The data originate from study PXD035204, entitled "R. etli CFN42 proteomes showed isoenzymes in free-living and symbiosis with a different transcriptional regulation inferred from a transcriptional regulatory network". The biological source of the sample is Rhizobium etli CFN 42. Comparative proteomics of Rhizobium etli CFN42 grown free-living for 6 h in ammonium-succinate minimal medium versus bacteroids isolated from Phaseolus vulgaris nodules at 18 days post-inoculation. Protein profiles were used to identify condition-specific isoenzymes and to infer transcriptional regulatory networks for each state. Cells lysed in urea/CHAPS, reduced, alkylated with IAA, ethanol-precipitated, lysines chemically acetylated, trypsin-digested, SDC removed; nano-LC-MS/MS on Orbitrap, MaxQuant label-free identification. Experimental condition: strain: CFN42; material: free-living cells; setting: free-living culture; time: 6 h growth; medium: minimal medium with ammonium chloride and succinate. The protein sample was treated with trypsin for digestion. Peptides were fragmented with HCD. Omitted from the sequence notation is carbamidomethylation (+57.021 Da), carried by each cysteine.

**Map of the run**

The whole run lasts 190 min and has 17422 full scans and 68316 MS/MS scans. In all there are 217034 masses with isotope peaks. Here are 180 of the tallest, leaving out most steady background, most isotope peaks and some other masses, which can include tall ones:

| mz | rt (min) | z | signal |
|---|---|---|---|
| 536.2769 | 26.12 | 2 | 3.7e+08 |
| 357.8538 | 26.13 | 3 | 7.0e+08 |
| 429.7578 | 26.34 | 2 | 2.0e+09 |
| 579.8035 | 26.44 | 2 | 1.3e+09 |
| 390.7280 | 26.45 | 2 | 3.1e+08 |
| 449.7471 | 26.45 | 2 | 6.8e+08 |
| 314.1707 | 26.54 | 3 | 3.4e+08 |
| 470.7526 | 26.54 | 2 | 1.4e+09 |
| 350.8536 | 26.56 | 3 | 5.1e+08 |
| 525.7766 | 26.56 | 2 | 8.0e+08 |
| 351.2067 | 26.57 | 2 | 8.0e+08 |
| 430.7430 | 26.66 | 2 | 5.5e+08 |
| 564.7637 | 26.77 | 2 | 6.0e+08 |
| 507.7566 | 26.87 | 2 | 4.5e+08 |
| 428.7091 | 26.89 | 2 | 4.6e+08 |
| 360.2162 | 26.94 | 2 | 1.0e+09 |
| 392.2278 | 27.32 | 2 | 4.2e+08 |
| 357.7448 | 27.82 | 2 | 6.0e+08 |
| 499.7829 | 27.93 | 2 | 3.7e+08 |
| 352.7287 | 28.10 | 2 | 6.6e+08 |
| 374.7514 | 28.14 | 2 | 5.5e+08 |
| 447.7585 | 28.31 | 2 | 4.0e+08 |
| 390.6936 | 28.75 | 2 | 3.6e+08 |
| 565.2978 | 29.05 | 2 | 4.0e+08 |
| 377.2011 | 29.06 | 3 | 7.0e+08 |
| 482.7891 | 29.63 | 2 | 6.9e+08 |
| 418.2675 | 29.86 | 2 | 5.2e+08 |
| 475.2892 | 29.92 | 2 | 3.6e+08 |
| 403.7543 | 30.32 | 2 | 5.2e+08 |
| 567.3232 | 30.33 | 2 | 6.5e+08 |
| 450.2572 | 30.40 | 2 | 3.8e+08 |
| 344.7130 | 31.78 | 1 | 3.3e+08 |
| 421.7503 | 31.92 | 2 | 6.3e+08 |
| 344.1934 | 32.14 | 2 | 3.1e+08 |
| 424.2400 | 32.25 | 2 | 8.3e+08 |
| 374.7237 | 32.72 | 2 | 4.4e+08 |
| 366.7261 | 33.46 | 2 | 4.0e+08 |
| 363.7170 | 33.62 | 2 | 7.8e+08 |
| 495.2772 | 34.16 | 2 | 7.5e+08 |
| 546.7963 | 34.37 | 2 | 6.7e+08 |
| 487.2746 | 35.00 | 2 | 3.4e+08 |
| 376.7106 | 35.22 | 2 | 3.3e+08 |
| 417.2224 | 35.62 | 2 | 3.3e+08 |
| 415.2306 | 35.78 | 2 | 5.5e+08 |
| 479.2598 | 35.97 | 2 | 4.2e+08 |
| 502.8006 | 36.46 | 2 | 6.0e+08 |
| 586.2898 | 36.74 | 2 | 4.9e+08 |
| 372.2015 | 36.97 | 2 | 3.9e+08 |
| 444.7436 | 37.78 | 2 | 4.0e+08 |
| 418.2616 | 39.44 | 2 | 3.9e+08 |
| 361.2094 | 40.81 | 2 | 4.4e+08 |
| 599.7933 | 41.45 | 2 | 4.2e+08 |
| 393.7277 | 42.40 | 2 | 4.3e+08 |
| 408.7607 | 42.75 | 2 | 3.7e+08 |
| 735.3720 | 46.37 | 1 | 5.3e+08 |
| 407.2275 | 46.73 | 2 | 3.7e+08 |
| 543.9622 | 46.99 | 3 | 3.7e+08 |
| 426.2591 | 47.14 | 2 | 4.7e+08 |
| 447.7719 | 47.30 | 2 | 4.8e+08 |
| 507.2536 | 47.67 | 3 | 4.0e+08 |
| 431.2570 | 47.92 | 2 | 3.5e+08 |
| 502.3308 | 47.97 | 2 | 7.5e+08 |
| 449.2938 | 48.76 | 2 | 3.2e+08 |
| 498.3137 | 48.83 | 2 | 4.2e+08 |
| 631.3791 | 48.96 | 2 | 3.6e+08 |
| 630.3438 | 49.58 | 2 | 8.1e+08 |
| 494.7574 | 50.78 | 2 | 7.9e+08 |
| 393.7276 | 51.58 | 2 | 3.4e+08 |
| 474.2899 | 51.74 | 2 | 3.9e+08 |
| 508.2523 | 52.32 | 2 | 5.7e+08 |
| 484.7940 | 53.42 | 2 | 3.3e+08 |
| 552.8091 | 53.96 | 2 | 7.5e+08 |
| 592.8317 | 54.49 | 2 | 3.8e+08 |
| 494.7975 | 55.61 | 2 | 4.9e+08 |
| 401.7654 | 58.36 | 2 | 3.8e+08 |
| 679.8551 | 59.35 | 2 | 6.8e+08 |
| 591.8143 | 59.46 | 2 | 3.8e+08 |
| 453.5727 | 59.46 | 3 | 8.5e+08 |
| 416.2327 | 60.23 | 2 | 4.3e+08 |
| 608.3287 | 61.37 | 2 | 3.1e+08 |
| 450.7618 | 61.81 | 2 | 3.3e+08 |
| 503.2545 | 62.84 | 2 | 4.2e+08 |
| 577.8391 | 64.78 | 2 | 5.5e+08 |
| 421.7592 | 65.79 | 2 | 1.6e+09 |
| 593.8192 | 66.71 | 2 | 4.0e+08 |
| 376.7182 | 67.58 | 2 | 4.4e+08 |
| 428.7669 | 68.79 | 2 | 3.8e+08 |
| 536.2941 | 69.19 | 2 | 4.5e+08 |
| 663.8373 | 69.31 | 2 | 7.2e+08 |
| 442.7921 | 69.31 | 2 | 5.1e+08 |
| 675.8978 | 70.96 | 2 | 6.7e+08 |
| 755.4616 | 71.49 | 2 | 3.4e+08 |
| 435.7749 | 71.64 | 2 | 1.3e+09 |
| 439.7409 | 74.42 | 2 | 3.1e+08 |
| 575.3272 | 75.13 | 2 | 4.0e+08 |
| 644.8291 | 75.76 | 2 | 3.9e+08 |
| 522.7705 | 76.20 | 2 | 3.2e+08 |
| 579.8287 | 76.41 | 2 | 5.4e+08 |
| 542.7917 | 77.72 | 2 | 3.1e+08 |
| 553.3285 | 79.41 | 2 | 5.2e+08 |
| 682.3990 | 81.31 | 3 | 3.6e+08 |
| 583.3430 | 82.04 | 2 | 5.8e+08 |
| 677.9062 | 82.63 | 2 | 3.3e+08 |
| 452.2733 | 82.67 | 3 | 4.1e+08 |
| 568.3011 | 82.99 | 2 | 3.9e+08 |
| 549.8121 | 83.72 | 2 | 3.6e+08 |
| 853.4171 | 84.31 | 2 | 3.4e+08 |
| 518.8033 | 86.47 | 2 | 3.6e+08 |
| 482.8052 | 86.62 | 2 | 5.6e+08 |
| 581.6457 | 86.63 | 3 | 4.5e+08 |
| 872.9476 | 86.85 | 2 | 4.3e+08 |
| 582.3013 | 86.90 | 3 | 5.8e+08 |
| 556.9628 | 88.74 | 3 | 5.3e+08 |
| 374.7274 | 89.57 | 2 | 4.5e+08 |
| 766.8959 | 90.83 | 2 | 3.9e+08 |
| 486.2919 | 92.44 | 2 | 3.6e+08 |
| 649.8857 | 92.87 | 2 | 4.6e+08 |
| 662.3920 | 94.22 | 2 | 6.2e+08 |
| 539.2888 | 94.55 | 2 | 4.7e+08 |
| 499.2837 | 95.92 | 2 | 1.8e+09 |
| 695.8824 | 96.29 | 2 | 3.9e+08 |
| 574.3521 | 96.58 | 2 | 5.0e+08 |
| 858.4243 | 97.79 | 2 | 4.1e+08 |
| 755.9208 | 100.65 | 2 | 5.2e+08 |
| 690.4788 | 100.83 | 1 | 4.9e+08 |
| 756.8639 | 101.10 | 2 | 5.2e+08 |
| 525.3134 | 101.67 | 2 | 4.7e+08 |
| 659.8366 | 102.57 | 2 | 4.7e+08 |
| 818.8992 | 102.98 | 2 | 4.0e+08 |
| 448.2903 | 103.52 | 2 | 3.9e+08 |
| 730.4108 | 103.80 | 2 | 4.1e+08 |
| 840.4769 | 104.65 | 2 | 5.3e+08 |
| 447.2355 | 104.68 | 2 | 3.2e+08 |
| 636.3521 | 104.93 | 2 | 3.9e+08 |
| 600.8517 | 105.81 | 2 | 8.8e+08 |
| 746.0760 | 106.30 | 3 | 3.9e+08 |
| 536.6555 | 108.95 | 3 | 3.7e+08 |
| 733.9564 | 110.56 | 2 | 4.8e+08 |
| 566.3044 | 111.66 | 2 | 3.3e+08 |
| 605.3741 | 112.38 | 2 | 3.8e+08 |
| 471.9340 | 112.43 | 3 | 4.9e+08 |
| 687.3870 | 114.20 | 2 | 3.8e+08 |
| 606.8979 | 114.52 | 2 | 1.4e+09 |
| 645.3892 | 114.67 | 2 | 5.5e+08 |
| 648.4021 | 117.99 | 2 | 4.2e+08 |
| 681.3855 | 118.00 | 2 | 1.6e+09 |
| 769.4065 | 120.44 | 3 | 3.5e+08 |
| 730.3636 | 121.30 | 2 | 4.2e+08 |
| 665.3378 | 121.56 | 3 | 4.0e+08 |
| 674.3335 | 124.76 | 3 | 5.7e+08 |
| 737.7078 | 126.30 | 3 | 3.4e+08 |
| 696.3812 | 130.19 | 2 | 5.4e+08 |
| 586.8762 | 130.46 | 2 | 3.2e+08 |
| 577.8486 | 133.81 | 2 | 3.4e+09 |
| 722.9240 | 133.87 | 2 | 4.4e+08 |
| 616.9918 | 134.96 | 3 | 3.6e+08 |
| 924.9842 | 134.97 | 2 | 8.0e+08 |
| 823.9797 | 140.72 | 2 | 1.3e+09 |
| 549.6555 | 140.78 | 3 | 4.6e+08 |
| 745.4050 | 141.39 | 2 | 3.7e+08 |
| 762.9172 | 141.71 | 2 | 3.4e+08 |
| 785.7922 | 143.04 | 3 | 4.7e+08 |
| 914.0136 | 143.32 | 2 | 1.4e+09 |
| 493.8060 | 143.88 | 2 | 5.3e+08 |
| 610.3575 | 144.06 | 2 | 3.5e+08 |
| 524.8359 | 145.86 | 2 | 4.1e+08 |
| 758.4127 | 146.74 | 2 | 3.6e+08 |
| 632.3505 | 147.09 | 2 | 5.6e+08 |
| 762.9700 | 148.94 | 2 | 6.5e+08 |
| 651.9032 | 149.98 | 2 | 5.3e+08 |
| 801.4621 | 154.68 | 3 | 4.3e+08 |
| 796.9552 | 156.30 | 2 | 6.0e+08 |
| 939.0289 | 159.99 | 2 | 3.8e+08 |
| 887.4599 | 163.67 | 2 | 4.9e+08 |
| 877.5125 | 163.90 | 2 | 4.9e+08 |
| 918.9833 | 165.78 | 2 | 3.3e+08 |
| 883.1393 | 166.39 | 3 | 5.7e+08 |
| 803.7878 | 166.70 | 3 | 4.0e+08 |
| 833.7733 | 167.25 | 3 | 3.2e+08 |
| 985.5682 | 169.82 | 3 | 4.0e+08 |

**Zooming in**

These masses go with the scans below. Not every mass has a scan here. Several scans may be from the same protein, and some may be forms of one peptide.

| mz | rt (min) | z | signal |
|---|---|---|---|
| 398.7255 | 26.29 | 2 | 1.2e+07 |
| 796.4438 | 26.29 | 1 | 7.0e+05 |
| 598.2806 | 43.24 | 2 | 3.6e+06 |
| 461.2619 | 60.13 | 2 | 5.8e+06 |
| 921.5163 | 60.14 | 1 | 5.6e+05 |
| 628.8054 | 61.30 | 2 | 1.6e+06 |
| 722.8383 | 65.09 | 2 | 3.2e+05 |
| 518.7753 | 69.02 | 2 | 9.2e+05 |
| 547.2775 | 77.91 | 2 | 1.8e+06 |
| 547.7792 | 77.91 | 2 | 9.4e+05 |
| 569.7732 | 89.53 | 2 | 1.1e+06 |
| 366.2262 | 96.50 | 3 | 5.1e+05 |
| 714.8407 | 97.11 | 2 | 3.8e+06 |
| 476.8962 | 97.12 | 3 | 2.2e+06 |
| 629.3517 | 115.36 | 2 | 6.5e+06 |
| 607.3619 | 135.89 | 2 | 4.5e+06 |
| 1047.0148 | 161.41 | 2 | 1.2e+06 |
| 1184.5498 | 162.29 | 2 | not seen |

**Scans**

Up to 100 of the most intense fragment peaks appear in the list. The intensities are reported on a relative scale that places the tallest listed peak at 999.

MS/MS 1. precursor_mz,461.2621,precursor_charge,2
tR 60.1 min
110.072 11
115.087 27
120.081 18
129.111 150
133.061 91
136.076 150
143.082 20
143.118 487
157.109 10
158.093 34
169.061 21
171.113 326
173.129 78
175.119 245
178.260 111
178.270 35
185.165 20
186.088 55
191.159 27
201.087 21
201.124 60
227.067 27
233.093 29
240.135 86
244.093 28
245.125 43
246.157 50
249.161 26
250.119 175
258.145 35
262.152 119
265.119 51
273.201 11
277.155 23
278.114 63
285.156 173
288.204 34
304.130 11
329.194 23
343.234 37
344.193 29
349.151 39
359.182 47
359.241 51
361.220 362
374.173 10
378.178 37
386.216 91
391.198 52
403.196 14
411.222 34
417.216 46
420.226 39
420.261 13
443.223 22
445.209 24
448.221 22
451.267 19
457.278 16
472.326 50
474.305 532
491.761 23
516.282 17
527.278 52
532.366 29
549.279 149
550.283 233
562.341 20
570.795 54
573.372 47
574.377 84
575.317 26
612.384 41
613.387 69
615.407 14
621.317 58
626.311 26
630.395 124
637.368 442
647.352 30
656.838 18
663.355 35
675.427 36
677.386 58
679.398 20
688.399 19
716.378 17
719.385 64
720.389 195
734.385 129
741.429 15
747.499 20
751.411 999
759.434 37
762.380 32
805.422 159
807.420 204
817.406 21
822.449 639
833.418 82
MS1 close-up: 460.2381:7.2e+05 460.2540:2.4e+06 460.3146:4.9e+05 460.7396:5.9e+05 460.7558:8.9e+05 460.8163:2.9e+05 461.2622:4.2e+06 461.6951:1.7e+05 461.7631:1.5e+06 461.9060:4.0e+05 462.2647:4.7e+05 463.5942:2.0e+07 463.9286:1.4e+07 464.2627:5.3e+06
Annotation: 175.119: y1 +R; 262.152: y2 +S; 361.220: y3 +V; 474.305: y4 +L; 637.368: y5 +Y; 751.411: y6 +N; 822.449: y7 +A; 171.113: b2 +VA; 285.156: b3 +N; 448.221: b4 +Y; 157.109: y1-H2O; 158.093: y1-NH3; 245.125: y2-NH3; 344.193: y3-NH3; 457.278: y4-NH3; 734.385: y6-NH3; 805.422: y7-NH3; 143.118: a2; 420.226: a4; 186.088: internal-AN; 249.161: internal-YL-CO; 250.119: internal-NY-CO; 277.155: internal-YL; 278.114: internal-NY; 349.151: internal-ANY; 391.198: internal-NYL; 136.076: Y immonium
Match: VANYLVSR
P(correct): 99%
Close rivals: none close
Protein: Probable transcriptional regulator protein, Fnr/CRP family (RHE_PD00288, Q8KLH0)
Probable second peptide in the scan: LSGIYGPGR (2+, m/z 460.25): 201.124: b2; 258.145: b3; 329.194: y3; 386.216: y4; 549.279: y5; 719.385: y7

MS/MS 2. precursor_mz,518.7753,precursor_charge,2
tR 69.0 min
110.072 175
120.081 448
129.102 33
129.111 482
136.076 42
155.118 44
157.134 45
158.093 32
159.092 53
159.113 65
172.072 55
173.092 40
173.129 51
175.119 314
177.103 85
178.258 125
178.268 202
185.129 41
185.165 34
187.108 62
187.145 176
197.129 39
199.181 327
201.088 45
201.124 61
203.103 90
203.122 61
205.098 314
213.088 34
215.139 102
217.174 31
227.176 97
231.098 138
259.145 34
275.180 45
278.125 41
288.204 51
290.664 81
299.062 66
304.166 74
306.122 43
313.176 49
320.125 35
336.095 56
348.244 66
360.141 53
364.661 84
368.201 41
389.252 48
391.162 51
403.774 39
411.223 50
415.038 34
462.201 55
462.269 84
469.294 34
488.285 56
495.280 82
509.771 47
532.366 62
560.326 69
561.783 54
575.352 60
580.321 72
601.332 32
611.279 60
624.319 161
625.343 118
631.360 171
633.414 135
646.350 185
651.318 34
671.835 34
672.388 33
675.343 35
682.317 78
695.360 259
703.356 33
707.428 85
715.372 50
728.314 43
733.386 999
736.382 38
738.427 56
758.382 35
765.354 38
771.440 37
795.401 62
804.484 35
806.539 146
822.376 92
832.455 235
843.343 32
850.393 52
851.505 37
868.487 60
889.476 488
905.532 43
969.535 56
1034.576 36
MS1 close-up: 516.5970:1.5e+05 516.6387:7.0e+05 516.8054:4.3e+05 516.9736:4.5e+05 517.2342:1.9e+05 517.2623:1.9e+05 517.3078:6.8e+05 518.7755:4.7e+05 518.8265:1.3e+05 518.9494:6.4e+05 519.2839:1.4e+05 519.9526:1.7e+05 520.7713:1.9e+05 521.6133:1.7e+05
Annotation: 175.119: y1 +R; 288.204: y2 +I; 389.252: y3 +T; 646.350: y5 +EQ; 733.386: y6 +S; 832.455: y7 +V; 889.476: y8 +G; 205.098: b2 +FG; 304.166: b3 +V; 158.093: y1-NH3; 715.372: y6-H2O; 177.103: a2; 509.771: prec-H2O++; 120.081: F immonium
Match: FGVSEQTIR
P(correct): 99%
Close rivals: none close
Protein: Cystathionine gamma-synthase protein (vbsL, Q2JYI5)

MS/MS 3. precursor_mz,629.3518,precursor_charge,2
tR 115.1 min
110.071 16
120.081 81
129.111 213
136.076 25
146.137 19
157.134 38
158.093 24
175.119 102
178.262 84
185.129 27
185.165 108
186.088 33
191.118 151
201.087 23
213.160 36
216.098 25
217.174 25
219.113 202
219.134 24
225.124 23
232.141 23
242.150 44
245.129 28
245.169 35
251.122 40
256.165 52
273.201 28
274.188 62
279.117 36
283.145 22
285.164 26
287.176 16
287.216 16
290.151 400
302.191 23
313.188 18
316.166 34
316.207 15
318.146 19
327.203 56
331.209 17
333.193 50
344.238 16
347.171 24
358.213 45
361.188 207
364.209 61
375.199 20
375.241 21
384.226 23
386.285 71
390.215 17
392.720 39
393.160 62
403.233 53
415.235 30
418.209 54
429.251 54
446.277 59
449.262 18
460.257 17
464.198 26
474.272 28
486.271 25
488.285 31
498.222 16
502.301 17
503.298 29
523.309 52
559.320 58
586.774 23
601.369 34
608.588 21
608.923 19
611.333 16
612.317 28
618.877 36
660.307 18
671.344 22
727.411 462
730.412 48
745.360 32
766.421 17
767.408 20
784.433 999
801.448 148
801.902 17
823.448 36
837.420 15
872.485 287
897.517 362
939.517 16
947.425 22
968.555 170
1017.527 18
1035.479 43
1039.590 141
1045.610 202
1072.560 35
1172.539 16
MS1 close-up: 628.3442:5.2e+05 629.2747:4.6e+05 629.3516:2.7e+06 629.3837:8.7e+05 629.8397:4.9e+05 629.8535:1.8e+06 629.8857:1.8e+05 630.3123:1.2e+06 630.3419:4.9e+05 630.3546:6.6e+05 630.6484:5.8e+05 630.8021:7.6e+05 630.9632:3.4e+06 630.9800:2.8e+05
Annotation: 175.119: y1 +R; 274.188: y2 +V; 403.233: y3 +E; 502.301: y4 +V; 559.320: y5 +G; 727.411: y7 +PA; 364.209: y7++; 784.433: y8 +G; 392.720: y8++; 897.517: y9 +L; 449.262: y9++; 968.555: y10 +A; 1039.590: y11 +A; 219.113: b2 +AF; 290.151: b3 +A; 361.188: b4 +A; 474.272: b5 +L; 158.093: y1-NH3; 766.421: y8-H2O; 767.408: y8-NH3; 191.118: a2; 333.193: a4; 446.277: a5; 157.134: internal-AL-CO; 185.129: internal-AL; 242.150: internal-ALG; 256.165: internal-AAL; 313.188: internal-AALG; 120.081: F immonium
Match: AFAALGPAGVEVR
P(correct): 99%
Close rivals: none close
Protein: Probable transcriptional regulator protein, Fnr/CRP family (RHE_PD00288, Q8KLH0)

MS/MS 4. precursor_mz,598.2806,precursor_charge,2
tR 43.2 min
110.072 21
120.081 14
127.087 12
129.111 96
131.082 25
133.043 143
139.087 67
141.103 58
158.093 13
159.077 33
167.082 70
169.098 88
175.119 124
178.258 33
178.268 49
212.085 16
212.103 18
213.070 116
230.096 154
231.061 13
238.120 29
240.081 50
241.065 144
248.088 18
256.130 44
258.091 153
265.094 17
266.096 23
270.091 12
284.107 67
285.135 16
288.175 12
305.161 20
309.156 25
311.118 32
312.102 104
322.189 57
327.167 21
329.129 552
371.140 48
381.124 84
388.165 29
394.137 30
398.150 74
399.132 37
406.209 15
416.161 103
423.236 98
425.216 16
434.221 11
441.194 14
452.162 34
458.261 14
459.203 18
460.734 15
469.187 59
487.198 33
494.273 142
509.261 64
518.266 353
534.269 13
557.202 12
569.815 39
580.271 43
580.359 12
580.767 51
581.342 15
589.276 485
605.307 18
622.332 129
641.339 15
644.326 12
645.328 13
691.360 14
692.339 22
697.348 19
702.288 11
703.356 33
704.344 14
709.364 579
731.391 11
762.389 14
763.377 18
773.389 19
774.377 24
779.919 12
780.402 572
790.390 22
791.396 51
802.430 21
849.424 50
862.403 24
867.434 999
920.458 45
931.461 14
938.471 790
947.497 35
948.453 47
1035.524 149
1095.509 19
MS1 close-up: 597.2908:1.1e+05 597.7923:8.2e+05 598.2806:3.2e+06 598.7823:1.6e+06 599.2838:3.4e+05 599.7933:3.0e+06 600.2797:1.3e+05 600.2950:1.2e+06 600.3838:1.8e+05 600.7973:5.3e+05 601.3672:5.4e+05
Annotation: 175.119: y1 +R; 322.189: y2 +F; 423.236: y3 +T; 494.273: y4 +A; 622.332: y5 +Q; 709.364: y6 +S; 780.402: y7 +A; 867.434: y8 +S; 434.221: y8++; 938.471: y9 +A; 1035.524: y10 +P; 518.266: y10++; 258.091: b2 +CP; 329.129: b3 +A; 416.161: b4 +S; 487.198: b5 +A; 702.288: b7 +SQ; 158.093: y1-NH3; 305.161: y2-NH3; 406.209: y3-NH3; 605.307: y5-NH3; 691.360: y6-H2O; 692.339: y6-NH3; 762.389: y7-H2O; 763.377: y7-NH3; 849.424: y8-H2O; 425.216: y8-H2O++; 920.458: y9-H2O; 460.734: y9-H2O++; 509.261: y10-H2O++; 240.081: b2-H2O; 311.118: b3-H2O; 398.150: b4-H2O; 469.187: b5-H2O; 133.043: a1; 230.096: a2; 388.165: a4; 459.203: a5; 589.276: prec-H2O++; 131.082: internal-AS-CO; 141.103: internal-PA-CO; 159.077: internal-AS; 169.098: internal-PA; 238.120: internal-PAS-H2O; 256.130: internal-PAS; 327.167: internal-PASA; 120.081: F immonium
Match: CPASASQATFR
P(correct): 99%
Close rivals: none close
Protein: Probable transcriptional regulator protein, Fnr/CRP family (RHE_PD00288, Q8KLH0)

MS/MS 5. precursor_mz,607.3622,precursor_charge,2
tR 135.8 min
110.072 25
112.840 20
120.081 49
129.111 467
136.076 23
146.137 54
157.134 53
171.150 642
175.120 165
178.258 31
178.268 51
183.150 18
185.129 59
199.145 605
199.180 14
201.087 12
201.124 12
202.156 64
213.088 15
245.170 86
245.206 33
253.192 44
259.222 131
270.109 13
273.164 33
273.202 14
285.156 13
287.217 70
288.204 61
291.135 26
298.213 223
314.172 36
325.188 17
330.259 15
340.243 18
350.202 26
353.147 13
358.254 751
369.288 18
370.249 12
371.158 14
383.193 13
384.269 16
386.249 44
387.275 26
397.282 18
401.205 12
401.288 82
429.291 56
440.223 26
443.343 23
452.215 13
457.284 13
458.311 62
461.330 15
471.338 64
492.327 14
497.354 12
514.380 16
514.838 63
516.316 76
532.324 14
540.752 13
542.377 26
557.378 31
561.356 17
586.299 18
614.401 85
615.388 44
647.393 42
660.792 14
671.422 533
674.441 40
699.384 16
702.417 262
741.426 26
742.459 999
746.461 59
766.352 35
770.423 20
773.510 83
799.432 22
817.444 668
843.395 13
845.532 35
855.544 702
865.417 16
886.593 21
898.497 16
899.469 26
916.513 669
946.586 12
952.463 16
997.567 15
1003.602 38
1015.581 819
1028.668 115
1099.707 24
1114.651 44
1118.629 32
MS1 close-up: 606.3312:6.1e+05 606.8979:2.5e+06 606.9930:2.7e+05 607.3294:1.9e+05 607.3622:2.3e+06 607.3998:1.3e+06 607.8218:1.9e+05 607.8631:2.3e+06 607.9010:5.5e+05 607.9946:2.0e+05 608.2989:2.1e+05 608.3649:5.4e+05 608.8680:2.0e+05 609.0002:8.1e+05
Annotation: 175.120: y1 +R; 288.204: y2 +L; 401.288: y3 +L; 516.316: y4 +D; 615.388: y5 +V; 702.417: y6 +S; 817.444: y7 +D; 916.513: y8 +V; 1015.581: y9 +V; 1114.651: y10 +V; 199.145: b2 +VV; 298.213: b3 +V; 397.282: b4 +V; 799.432: y7-H2O; 898.497: y8-H2O; 997.567: y9-H2O; 171.150: a2; 369.288: a4; 314.172: internal-VVD; 401.205: internal-VVDS
Match: VVVVDSVDLLR
P(correct): 99%
Close rivals: none close
Protein: Probable transcriptional regulator protein, Fnr/CRP family (RHE_PD00288, Q8KLH0)

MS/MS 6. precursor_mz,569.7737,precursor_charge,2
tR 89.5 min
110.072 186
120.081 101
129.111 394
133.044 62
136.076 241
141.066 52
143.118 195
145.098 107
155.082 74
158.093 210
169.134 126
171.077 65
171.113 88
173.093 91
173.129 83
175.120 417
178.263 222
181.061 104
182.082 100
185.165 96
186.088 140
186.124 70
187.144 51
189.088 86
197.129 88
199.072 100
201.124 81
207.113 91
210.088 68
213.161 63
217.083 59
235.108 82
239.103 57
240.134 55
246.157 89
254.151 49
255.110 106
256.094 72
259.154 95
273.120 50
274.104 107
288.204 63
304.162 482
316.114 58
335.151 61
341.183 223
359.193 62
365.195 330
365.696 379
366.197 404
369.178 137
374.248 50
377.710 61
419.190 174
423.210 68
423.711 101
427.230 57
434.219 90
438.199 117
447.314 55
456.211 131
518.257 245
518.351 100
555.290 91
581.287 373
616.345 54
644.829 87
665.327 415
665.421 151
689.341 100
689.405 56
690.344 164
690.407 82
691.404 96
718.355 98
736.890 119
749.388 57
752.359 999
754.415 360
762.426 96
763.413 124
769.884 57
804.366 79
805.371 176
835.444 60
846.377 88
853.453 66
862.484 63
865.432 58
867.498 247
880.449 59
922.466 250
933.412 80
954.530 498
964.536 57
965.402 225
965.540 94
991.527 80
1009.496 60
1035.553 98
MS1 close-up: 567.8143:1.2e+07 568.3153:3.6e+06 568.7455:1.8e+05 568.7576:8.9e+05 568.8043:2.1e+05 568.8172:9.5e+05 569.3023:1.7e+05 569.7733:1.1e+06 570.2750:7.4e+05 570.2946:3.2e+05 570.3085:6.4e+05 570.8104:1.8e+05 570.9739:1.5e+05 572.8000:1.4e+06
Annotation: 175.120: y1 +R; 304.162: y2 +E; 419.190: y3 +D; 518.257: y4 +V; 665.327: y5 +F; 752.359: y6 +S; 922.466: y8 +GL; 1009.496: y9 +S; 217.083: b2 +ES; 274.104: b3 +G; 158.093: y1-NH3; 199.072: b2-H2O; 256.094: b3-H2O; 369.178: b4-H2O; 456.211: b5-H2O; 189.088: a2; 120.081: F immonium
Match: ESGLSFVDER
P(correct): 99%
Close rivals: none close
Protein: Probable transcriptional regulator protein, LacI family (RHE_PF00087, Q2JZK6)

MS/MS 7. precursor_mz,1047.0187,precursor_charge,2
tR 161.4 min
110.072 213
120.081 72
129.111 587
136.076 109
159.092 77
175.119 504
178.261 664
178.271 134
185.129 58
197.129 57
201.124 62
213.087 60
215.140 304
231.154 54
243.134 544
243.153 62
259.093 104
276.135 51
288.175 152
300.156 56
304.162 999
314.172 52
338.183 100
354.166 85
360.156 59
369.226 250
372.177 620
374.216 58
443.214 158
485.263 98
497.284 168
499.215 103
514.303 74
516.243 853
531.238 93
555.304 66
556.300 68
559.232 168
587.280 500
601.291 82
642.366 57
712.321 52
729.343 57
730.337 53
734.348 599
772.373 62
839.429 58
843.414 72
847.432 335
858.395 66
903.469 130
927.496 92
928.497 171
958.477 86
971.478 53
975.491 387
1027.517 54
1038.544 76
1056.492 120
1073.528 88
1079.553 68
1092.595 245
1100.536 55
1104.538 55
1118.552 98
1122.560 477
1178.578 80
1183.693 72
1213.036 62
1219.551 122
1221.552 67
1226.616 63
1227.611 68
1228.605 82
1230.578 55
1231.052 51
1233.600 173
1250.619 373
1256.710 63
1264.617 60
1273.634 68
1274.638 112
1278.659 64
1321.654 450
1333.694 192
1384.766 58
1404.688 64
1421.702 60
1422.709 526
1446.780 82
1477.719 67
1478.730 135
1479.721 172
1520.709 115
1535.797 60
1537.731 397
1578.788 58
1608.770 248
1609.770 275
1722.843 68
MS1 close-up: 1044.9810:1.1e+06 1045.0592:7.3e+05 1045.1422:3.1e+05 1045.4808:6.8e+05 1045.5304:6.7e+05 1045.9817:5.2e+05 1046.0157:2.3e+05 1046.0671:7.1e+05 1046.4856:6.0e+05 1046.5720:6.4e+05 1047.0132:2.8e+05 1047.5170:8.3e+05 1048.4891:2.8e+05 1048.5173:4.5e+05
Annotation: 175.119: y1 +R; 304.162: y2 +E; 516.243: y4 +PD; 587.280: y5 +A; 734.348: y6 +F; 847.432: y7 +I; 975.491: y8 +Q; 1122.560: y9 +F; 1250.619: y10 +Q; 1321.654: y11 +A; 1422.709: y12 +T; 1537.731: y13 +D; 1608.770: y14 +A; 243.134: b2 +IE; 372.177: b3 +E; 485.263: b4 +L; 556.300: b5 +A; 772.373: b7 +DT; 843.414: b8 +A; 971.478: b9 +Q; 499.215: y4-NH3; 1233.600: y10-NH3; 1404.688: y12-H2O; 1520.709: y13-NH3; 354.166: b3-H2O; 1100.536: b10-H2O; 215.140: a2; 185.129: internal-LA; 213.087: internal-PD; 259.093: internal-EE; 276.135: internal-QF; 300.156: internal-LAD; 314.172: internal-ELA; 443.214: internal-EELA; 120.081: F immonium; 1609.770: y14 iso1
Match: IEELADTAQFQIFAPDER
P(correct): 99%
Close rivals: none close
Protein: Probable transcriptional regulator protein, Fnr/CRP family (RHE_PD00288, Q8KLH0)

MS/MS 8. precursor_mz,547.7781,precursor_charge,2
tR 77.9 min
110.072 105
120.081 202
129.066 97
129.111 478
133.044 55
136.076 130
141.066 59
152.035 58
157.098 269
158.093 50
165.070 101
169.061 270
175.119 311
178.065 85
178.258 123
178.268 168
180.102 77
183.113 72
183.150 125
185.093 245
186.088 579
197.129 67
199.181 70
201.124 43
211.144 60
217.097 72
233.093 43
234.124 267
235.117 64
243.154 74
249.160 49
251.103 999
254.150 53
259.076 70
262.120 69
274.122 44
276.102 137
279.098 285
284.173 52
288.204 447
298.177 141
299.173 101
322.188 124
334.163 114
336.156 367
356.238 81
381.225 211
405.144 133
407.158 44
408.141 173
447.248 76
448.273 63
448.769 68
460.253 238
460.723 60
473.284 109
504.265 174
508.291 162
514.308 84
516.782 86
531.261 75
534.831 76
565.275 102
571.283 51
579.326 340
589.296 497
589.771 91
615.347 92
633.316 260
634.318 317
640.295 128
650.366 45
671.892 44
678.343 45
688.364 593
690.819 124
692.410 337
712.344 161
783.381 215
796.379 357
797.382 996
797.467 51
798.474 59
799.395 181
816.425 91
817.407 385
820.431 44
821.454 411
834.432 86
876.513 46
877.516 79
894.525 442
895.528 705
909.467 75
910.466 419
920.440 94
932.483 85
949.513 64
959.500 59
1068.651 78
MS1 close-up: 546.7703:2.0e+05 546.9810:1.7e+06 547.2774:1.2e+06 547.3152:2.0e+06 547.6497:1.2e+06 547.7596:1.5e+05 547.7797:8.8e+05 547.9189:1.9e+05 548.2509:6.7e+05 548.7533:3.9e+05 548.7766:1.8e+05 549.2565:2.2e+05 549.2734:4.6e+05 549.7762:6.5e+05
Annotation: 175.119: y1 +R; 473.284: y4 +ALN; 633.316: y5 +C; 796.379: y6 +Y; 909.467: y7 +I; 185.093: b2 +SP; 298.177: b3 +I; 158.093: y1-NH3; 157.098: a2; 133.044: C(cam) immonium; 136.076: Y immonium; 634.318: y5 iso1; 797.382: y6 iso1; 910.466: y7 iso1
Match: SPIYCALNR selected as M+1
P(correct): 75%
Close rivals: none close
Protein: DD-peptidase zinc-binding domain-containing protein (RHE_CH02584, Q2K729), if the peptide is right

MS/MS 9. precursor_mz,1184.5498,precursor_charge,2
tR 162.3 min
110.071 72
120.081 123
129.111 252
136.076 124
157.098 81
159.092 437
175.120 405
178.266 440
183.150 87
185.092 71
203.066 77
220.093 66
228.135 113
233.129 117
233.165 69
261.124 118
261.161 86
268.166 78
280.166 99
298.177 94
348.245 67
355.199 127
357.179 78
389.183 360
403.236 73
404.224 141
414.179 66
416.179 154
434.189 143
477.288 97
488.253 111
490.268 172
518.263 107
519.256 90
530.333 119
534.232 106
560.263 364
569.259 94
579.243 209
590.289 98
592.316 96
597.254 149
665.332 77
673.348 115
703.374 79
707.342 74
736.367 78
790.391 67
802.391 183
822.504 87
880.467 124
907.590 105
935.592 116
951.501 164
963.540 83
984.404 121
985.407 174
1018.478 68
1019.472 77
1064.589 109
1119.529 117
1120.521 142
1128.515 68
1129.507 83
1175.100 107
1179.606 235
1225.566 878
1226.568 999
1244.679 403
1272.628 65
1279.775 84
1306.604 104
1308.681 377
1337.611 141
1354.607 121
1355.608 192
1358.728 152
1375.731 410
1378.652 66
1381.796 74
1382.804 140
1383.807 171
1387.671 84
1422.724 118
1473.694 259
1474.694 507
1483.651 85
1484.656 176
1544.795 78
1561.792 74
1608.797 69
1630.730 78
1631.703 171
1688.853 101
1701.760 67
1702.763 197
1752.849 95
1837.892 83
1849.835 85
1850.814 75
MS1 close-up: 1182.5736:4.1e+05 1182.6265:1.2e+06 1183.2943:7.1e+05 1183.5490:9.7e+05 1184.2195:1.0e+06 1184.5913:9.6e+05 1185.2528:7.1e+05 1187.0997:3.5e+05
Annotation: 175.120: y1 +R; 560.263: y5; 673.348: y6 +L; 802.391: y7 +E; 1128.515: y11; 1225.566: y12 +P; 1354.607: y13 +E; 1483.651: y14 +E; 1630.730: y15 +F; 1701.760: y16 +A; 185.092: b2 +SP; 298.177: b3 +I; 355.199: b4 +G; 518.263: b5 +Y; 665.332: b6 +F; 736.367: b7 +A; 280.166: b3-H2O; 157.098: a2; 490.268: a5; 268.166: internal-PIG; 120.081: F immonium; 136.076: Y immonium; 1226.568: y12 iso1; 1355.608: y13 iso1; 1484.656: y14 iso1; 1702.763: y16 iso1
Match: SPIGYFAFEEPGPGDELPCAGR selected as M+2
P(correct): 99%
Close rivals: none close
Protein: DD-peptidase zinc-binding domain-containing protein (RHE_CH02584, Q2K729)

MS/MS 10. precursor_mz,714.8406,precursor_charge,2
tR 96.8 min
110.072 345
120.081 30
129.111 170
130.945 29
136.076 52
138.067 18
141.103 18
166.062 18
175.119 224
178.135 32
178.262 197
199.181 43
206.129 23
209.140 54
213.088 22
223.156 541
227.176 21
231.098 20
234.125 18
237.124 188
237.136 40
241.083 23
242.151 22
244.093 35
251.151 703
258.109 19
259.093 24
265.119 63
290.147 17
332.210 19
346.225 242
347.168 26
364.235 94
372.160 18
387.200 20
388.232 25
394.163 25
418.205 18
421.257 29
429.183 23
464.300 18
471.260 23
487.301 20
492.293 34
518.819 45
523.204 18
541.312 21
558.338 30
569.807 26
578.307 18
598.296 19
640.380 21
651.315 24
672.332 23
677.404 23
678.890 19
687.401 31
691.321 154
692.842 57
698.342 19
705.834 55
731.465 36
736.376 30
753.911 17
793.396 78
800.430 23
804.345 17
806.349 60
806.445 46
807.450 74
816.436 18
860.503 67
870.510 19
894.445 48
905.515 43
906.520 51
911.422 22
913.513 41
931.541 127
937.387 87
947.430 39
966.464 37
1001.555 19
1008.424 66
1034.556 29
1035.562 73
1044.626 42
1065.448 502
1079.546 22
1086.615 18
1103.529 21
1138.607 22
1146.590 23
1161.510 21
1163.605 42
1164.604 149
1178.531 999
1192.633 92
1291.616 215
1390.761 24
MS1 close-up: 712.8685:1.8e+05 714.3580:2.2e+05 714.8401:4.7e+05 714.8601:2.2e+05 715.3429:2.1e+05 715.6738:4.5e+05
Annotation: 175.119: y1 +R; 290.147: y2 +D; 347.168: y3 +G; 418.205: y4 +A; 691.321: y6 +CI; 806.349: y7 +D; 937.387: y8 +M; 1008.424: y9 +A; 1065.448: y10 +G; 1178.531: y11 +L; 1291.616: y12 +L; 251.151: b2 +HL; 364.235: b3 +L; 421.257: b4 +G; 492.293: b5 +A; 1161.510: y11-NH3; 346.225: b3-H2O; 223.156: a2; 464.300: a5; 705.834: prec-H2O++; 199.181: internal-LL-CO; 227.176: internal-LL; 242.151: internal-LGA; 244.093: internal-AGD; 110.072: H immonium
Match: HLLGAMDCIAGDR
P(correct): 99%
Close rivals: none close
Protein: Probable transcriptional regulator protein, Fnr/CRP family (RHE_PD00288, Q8KLH0)

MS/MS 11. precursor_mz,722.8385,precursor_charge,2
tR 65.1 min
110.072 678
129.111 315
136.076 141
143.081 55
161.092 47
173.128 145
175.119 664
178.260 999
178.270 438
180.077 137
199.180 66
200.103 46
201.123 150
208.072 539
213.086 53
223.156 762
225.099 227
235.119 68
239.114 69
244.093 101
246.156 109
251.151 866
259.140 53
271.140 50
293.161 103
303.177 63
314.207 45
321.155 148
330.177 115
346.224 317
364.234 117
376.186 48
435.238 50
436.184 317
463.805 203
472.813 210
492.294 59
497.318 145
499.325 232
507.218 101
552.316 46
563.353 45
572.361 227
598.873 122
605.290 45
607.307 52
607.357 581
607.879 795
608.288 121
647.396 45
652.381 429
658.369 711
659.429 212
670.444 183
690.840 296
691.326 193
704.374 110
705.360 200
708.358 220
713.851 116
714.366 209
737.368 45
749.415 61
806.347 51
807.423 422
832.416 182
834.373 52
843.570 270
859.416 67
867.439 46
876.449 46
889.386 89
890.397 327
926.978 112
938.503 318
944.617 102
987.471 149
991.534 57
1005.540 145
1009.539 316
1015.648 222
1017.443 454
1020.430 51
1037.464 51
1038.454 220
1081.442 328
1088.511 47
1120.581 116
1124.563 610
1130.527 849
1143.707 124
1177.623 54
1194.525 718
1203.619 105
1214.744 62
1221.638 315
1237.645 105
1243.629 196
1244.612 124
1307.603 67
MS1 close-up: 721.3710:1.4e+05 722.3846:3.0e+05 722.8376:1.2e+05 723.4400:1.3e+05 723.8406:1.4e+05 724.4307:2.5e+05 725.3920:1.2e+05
Relative to scan 10, this peptide measures about 16.00 Da heavier. The peaks in common include scan 10's b2, b3, b5, y1, y6 and y7. Shifted by that mass: scan 10's y10 to 1081.442, y11 to 1194.525, y12 to 1307.603.
Annotation: 175.119: y1 +R; 691.326: y6; 806.347: y7 +D; 1081.442: y10 +GAM(ox); 1194.525: y11 +L; 1307.603: y12 +L; 251.151: b2 +HL; 364.234: b3 +L; 492.294: b5 +GA; 889.386: y8-CH4SO; 1017.443: y10-CH4SO; 1130.527: y11-CH4SO; 346.224: b3-H2O; 223.156: a2; 690.840: prec-CH4SO++; 244.093: internal-AGD; 110.072: H immonium
Match: HLLGAM(ox)DCIAGDR
P(correct): 99%
Close rivals: none close
Protein: Probable transcriptional regulator protein, Fnr/CRP family (RHE_PD00288, Q8KLH0)

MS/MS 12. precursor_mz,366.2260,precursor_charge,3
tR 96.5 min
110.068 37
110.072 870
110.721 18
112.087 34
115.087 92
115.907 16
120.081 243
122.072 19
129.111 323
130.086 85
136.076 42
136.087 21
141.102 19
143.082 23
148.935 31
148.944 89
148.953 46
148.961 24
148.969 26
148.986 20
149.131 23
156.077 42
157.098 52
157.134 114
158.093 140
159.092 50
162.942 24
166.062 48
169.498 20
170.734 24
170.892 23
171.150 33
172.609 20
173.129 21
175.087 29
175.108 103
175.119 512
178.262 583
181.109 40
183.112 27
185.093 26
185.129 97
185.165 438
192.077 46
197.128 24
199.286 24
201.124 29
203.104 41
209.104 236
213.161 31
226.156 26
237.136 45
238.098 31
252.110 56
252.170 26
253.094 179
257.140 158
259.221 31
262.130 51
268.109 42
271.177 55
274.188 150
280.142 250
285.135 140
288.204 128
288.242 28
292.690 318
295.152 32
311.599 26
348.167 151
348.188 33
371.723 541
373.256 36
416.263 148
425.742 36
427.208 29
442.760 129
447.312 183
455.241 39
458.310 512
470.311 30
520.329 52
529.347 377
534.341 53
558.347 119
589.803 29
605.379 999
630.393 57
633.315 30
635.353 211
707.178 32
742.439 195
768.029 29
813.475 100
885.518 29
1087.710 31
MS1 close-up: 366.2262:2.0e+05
Annotation: 175.119: y1 +R; 288.204: y2 +L; 458.310: y4 +GL; 605.379: y5 +F; 742.439: y6 +H; 371.723: y6++; 813.475: y7 +A; 442.760: y8++ +A; 213.161: b2 +VI; 158.093: y1-NH3; 271.177: y2-NH3; 185.165: a2; 115.087: internal-AA-CO; 143.082: internal-AA; 157.134: internal-IA-CO; 181.109: internal-AH-CO; 185.129: internal-IA; 209.104: internal-AH; 257.140: internal-HF-CO; 280.142: internal-AAH; 285.135: internal-HF; 427.208: internal-AAHF; 455.241: internal-HFGL; 110.072: H immonium; 112.087: R-NH3 immonium; 120.081: F immonium
Match: VIAAHFGLLR
P(correct): 98%
Close rivals: none close
Protein: Endonuclease/exonuclease/phosphatase protein (RHE_PE00234, Q2K0M5)

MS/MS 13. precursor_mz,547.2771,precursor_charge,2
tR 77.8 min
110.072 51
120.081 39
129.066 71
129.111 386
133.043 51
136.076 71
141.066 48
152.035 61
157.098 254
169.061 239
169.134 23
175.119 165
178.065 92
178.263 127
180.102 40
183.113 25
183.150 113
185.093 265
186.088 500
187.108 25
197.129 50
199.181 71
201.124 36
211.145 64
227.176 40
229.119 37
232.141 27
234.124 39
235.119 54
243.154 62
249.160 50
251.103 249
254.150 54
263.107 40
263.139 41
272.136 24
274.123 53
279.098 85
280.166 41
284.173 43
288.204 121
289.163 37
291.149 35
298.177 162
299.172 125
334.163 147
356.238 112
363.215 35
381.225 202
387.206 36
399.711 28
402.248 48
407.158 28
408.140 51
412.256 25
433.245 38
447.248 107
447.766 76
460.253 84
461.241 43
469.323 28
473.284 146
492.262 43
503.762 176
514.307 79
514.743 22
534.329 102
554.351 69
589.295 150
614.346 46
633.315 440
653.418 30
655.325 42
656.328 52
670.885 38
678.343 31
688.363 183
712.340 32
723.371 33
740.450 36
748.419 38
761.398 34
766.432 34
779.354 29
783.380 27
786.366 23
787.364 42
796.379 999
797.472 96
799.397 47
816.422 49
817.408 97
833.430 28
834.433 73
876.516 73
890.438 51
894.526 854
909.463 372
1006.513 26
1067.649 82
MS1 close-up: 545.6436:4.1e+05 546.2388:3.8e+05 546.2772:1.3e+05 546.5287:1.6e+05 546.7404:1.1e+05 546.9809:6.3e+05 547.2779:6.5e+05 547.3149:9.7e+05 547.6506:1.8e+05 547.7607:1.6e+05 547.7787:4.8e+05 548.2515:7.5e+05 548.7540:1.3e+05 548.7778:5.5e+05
Annotation: 175.119: y1 +R; 289.163: y2 +N; 402.248: y3 +L; 473.284: y4 +A; 633.315: y5 +C; 796.379: y6 +Y; 909.463: y7 +I; 1006.513: y8 +P; 503.762: y8++; 185.093: b2 +SP; 298.177: b3 +I; 461.241: b4 +Y; 272.136: y2-NH3; 779.354: y6-NH3; 280.166: b3-H2O; 157.098: a2; 433.245: a4; 299.172: internal-ALN; 133.043: C(cam) immonium; 136.076: Y immonium
Match: SPIYCALNR
P(correct): 99%
Close rivals: none close
Protein: DD-peptidase zinc-binding domain-containing protein (RHE_CH02584, Q2K729)

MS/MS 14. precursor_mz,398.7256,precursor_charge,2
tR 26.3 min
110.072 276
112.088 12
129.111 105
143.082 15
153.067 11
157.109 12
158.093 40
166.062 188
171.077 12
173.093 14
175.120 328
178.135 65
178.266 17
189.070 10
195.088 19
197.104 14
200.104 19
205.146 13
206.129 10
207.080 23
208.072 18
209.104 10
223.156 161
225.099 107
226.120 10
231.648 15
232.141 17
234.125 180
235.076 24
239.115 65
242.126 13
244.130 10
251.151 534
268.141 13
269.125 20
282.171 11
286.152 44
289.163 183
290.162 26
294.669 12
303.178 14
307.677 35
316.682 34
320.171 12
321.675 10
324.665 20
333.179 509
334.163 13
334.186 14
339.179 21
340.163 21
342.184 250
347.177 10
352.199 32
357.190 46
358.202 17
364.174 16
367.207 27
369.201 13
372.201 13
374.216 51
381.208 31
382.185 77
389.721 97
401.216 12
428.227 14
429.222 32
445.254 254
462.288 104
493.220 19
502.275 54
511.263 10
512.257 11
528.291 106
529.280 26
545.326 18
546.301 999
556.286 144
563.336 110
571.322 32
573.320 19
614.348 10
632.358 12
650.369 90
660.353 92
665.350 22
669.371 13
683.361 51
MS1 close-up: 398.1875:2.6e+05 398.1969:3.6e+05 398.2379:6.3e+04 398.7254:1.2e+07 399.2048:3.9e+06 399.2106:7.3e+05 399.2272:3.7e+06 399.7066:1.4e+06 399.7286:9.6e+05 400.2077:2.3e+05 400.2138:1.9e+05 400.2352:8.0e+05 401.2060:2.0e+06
Annotation: 175.120: y1 +R; 303.178: y2 +Q; 374.216: y3 +A; 445.254: y4 +A; 546.301: y5 +T; 683.361: y6 +H; 342.184: y6++; 251.151: b2 +LH; 352.199: b3 +T; 157.109: y1-H2O; 158.093: y1-NH3; 286.152: y2-NH3; 357.190: y3-NH3; 428.227: y4-NH3; 528.291: y5-H2O; 529.280: y5-NH3; 665.350: y6-H2O; 333.179: y6-H2O++; 334.186: b3-H2O; 223.156: a2; 389.721: prec-H2O++; 143.082: internal-AA; 173.093: internal-TA; 200.104: internal-AQ; 226.120: internal-TAA-H2O; 239.115: internal-HT; 244.130: internal-TAA; 110.072: H immonium; 112.088: R-NH3 immonium
Match: LHTAAQR
P(correct): 99%
Close rivals: none close
Protein: Probable transcriptional regulator protein, Fnr/CRP family (RHE_PD00288, Q8KLH0)

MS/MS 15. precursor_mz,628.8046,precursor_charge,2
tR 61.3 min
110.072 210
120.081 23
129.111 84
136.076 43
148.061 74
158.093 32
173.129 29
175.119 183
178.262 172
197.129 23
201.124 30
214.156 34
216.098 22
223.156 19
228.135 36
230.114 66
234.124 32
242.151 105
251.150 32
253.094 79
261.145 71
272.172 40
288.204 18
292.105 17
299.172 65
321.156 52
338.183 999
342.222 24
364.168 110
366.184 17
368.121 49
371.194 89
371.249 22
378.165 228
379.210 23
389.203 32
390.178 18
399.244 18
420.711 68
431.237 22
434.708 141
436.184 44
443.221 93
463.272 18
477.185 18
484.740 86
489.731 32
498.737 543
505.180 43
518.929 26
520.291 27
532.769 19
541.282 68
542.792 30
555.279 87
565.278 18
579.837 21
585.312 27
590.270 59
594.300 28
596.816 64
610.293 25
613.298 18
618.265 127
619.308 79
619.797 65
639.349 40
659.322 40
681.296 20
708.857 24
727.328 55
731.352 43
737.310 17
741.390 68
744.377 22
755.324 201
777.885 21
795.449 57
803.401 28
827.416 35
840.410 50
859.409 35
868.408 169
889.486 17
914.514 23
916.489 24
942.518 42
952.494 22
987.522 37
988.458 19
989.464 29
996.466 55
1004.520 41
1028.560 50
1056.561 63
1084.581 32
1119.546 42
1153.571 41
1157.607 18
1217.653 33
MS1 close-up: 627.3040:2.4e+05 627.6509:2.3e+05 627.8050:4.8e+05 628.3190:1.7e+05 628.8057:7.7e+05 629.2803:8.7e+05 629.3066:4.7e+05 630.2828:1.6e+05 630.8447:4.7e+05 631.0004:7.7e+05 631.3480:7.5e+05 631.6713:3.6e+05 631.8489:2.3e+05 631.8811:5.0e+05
Annotation: 148.061: y1 +E; 261.145: y2 +I; 389.203: y3 +Q; 639.349: y5 +HI; 889.486: y7 +HL; 1004.520: y8 +D; 1119.546: y9 +D; 253.094: b2 +HD; 368.121: b3 +D; 505.180: b4 +H; 618.265: b5 +L; 755.324: b6 +H; 378.165: b6++; 868.408: b7 +I; 434.708: b7++; 996.466: b8 +Q; 498.737: b8++; 555.279: b9++ +I; 371.194: y3-H2O; 737.310: b6-H2O; 489.731: b8-H2O++; 477.185: a4; 590.270: a5; 727.328: a6; 840.410: a7; 619.797: prec-H2O++; 379.210: internal-HIQ; 110.072: H immonium
Match: HDDHLHIQIE
P(correct): 50%
Close rivals: HDDHIHIQIE (prob. 50%)
The I/L forms fit the peaks equally well.
Protein: DD-peptidase zinc-binding domain-containing protein (RHE_CH02584, Q2K729)

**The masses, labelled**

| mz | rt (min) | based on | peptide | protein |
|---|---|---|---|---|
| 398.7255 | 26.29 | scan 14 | LHTAAQR | Probable transcriptional regulator protein, Fnr/CRP family (Q8KLH0) |
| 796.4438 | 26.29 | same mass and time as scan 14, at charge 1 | LHTAAQR | Probable transcriptional regulator protein, Fnr/CRP family (Q8KLH0) |
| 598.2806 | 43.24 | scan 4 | CPASASQATFR | Probable transcriptional regulator protein, Fnr/CRP family (Q8KLH0) |
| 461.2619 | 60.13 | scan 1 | VANYLVSR | Probable transcriptional regulator protein, Fnr/CRP family (Q8KLH0) |
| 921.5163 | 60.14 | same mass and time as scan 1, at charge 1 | VANYLVSR | Probable transcriptional regulator protein, Fnr/CRP family (Q8KLH0) |
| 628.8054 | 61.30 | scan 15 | HDDHLHIQIE (I or L uncertain) | DD-peptidase zinc-binding domain-containing protein (Q2K729) |
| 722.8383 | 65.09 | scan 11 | HLLGAM(ox)DCIAGDR | Probable transcriptional regulator protein, Fnr/CRP family (Q8KLH0) |
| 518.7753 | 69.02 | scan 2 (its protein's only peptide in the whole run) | FGVSEQTIR | vbsL (rests on one peptide) |
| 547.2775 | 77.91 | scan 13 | SPIYCALNR | DD-peptidase zinc-binding domain-containing protein (Q2K729) |
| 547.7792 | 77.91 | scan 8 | SPIYCALNR selected as M+1 (uncertain) | DD-peptidase zinc-binding domain-containing protein (Q2K729), if the peptide is right |
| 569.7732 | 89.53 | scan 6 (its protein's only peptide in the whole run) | ESGLSFVDER | Probable transcriptional regulator protein, LacI family (Q2JZK6) (rests on one peptide) |
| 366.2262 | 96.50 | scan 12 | VIAAHFGLLR | Endonuclease/exonuclease/phosphatase protein (Q2K0M5) |
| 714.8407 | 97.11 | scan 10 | HLLGAMDCIAGDR | Probable transcriptional regulator protein, Fnr/CRP family (Q8KLH0) |
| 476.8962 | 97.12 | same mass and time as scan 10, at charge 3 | HLLGAMDCIAGDR | Probable transcriptional regulator protein, Fnr/CRP family (Q8KLH0) |
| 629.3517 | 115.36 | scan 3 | AFAALGPAGVEVR | Probable transcriptional regulator protein, Fnr/CRP family (Q8KLH0) |
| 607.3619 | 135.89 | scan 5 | VVVVDSVDLLR | Probable transcriptional regulator protein, Fnr/CRP family (Q8KLH0) |
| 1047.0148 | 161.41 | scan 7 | IEELADTAQFQIFAPDER | Probable transcriptional regulator protein, Fnr/CRP family (Q8KLH0) |
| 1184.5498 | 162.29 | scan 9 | SPIGYFAFEEPGPGDELPCAGR selected as M+2 | DD-peptidase zinc-binding domain-containing protein (Q2K729) |

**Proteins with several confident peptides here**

- Scans 1, 3, 4, 5, 7, 10, 11 and 14: 7 peptides of Probable transcriptional regulator protein, Fnr/CRP family (RHE_PD00288, Q8KLH0). These scans cover residues 22-39, 133-171, 193-205 and 208-218 of its 221 residues.
- Scans 9, 13 and 15: 3 peptides of DD-peptidase zinc-binding domain-containing protein (RHE_CH02584, Q2K729). These scans cover residues 84-92, 166-187 and 261-270 of its 270 residues. Scan 8 may belong here too.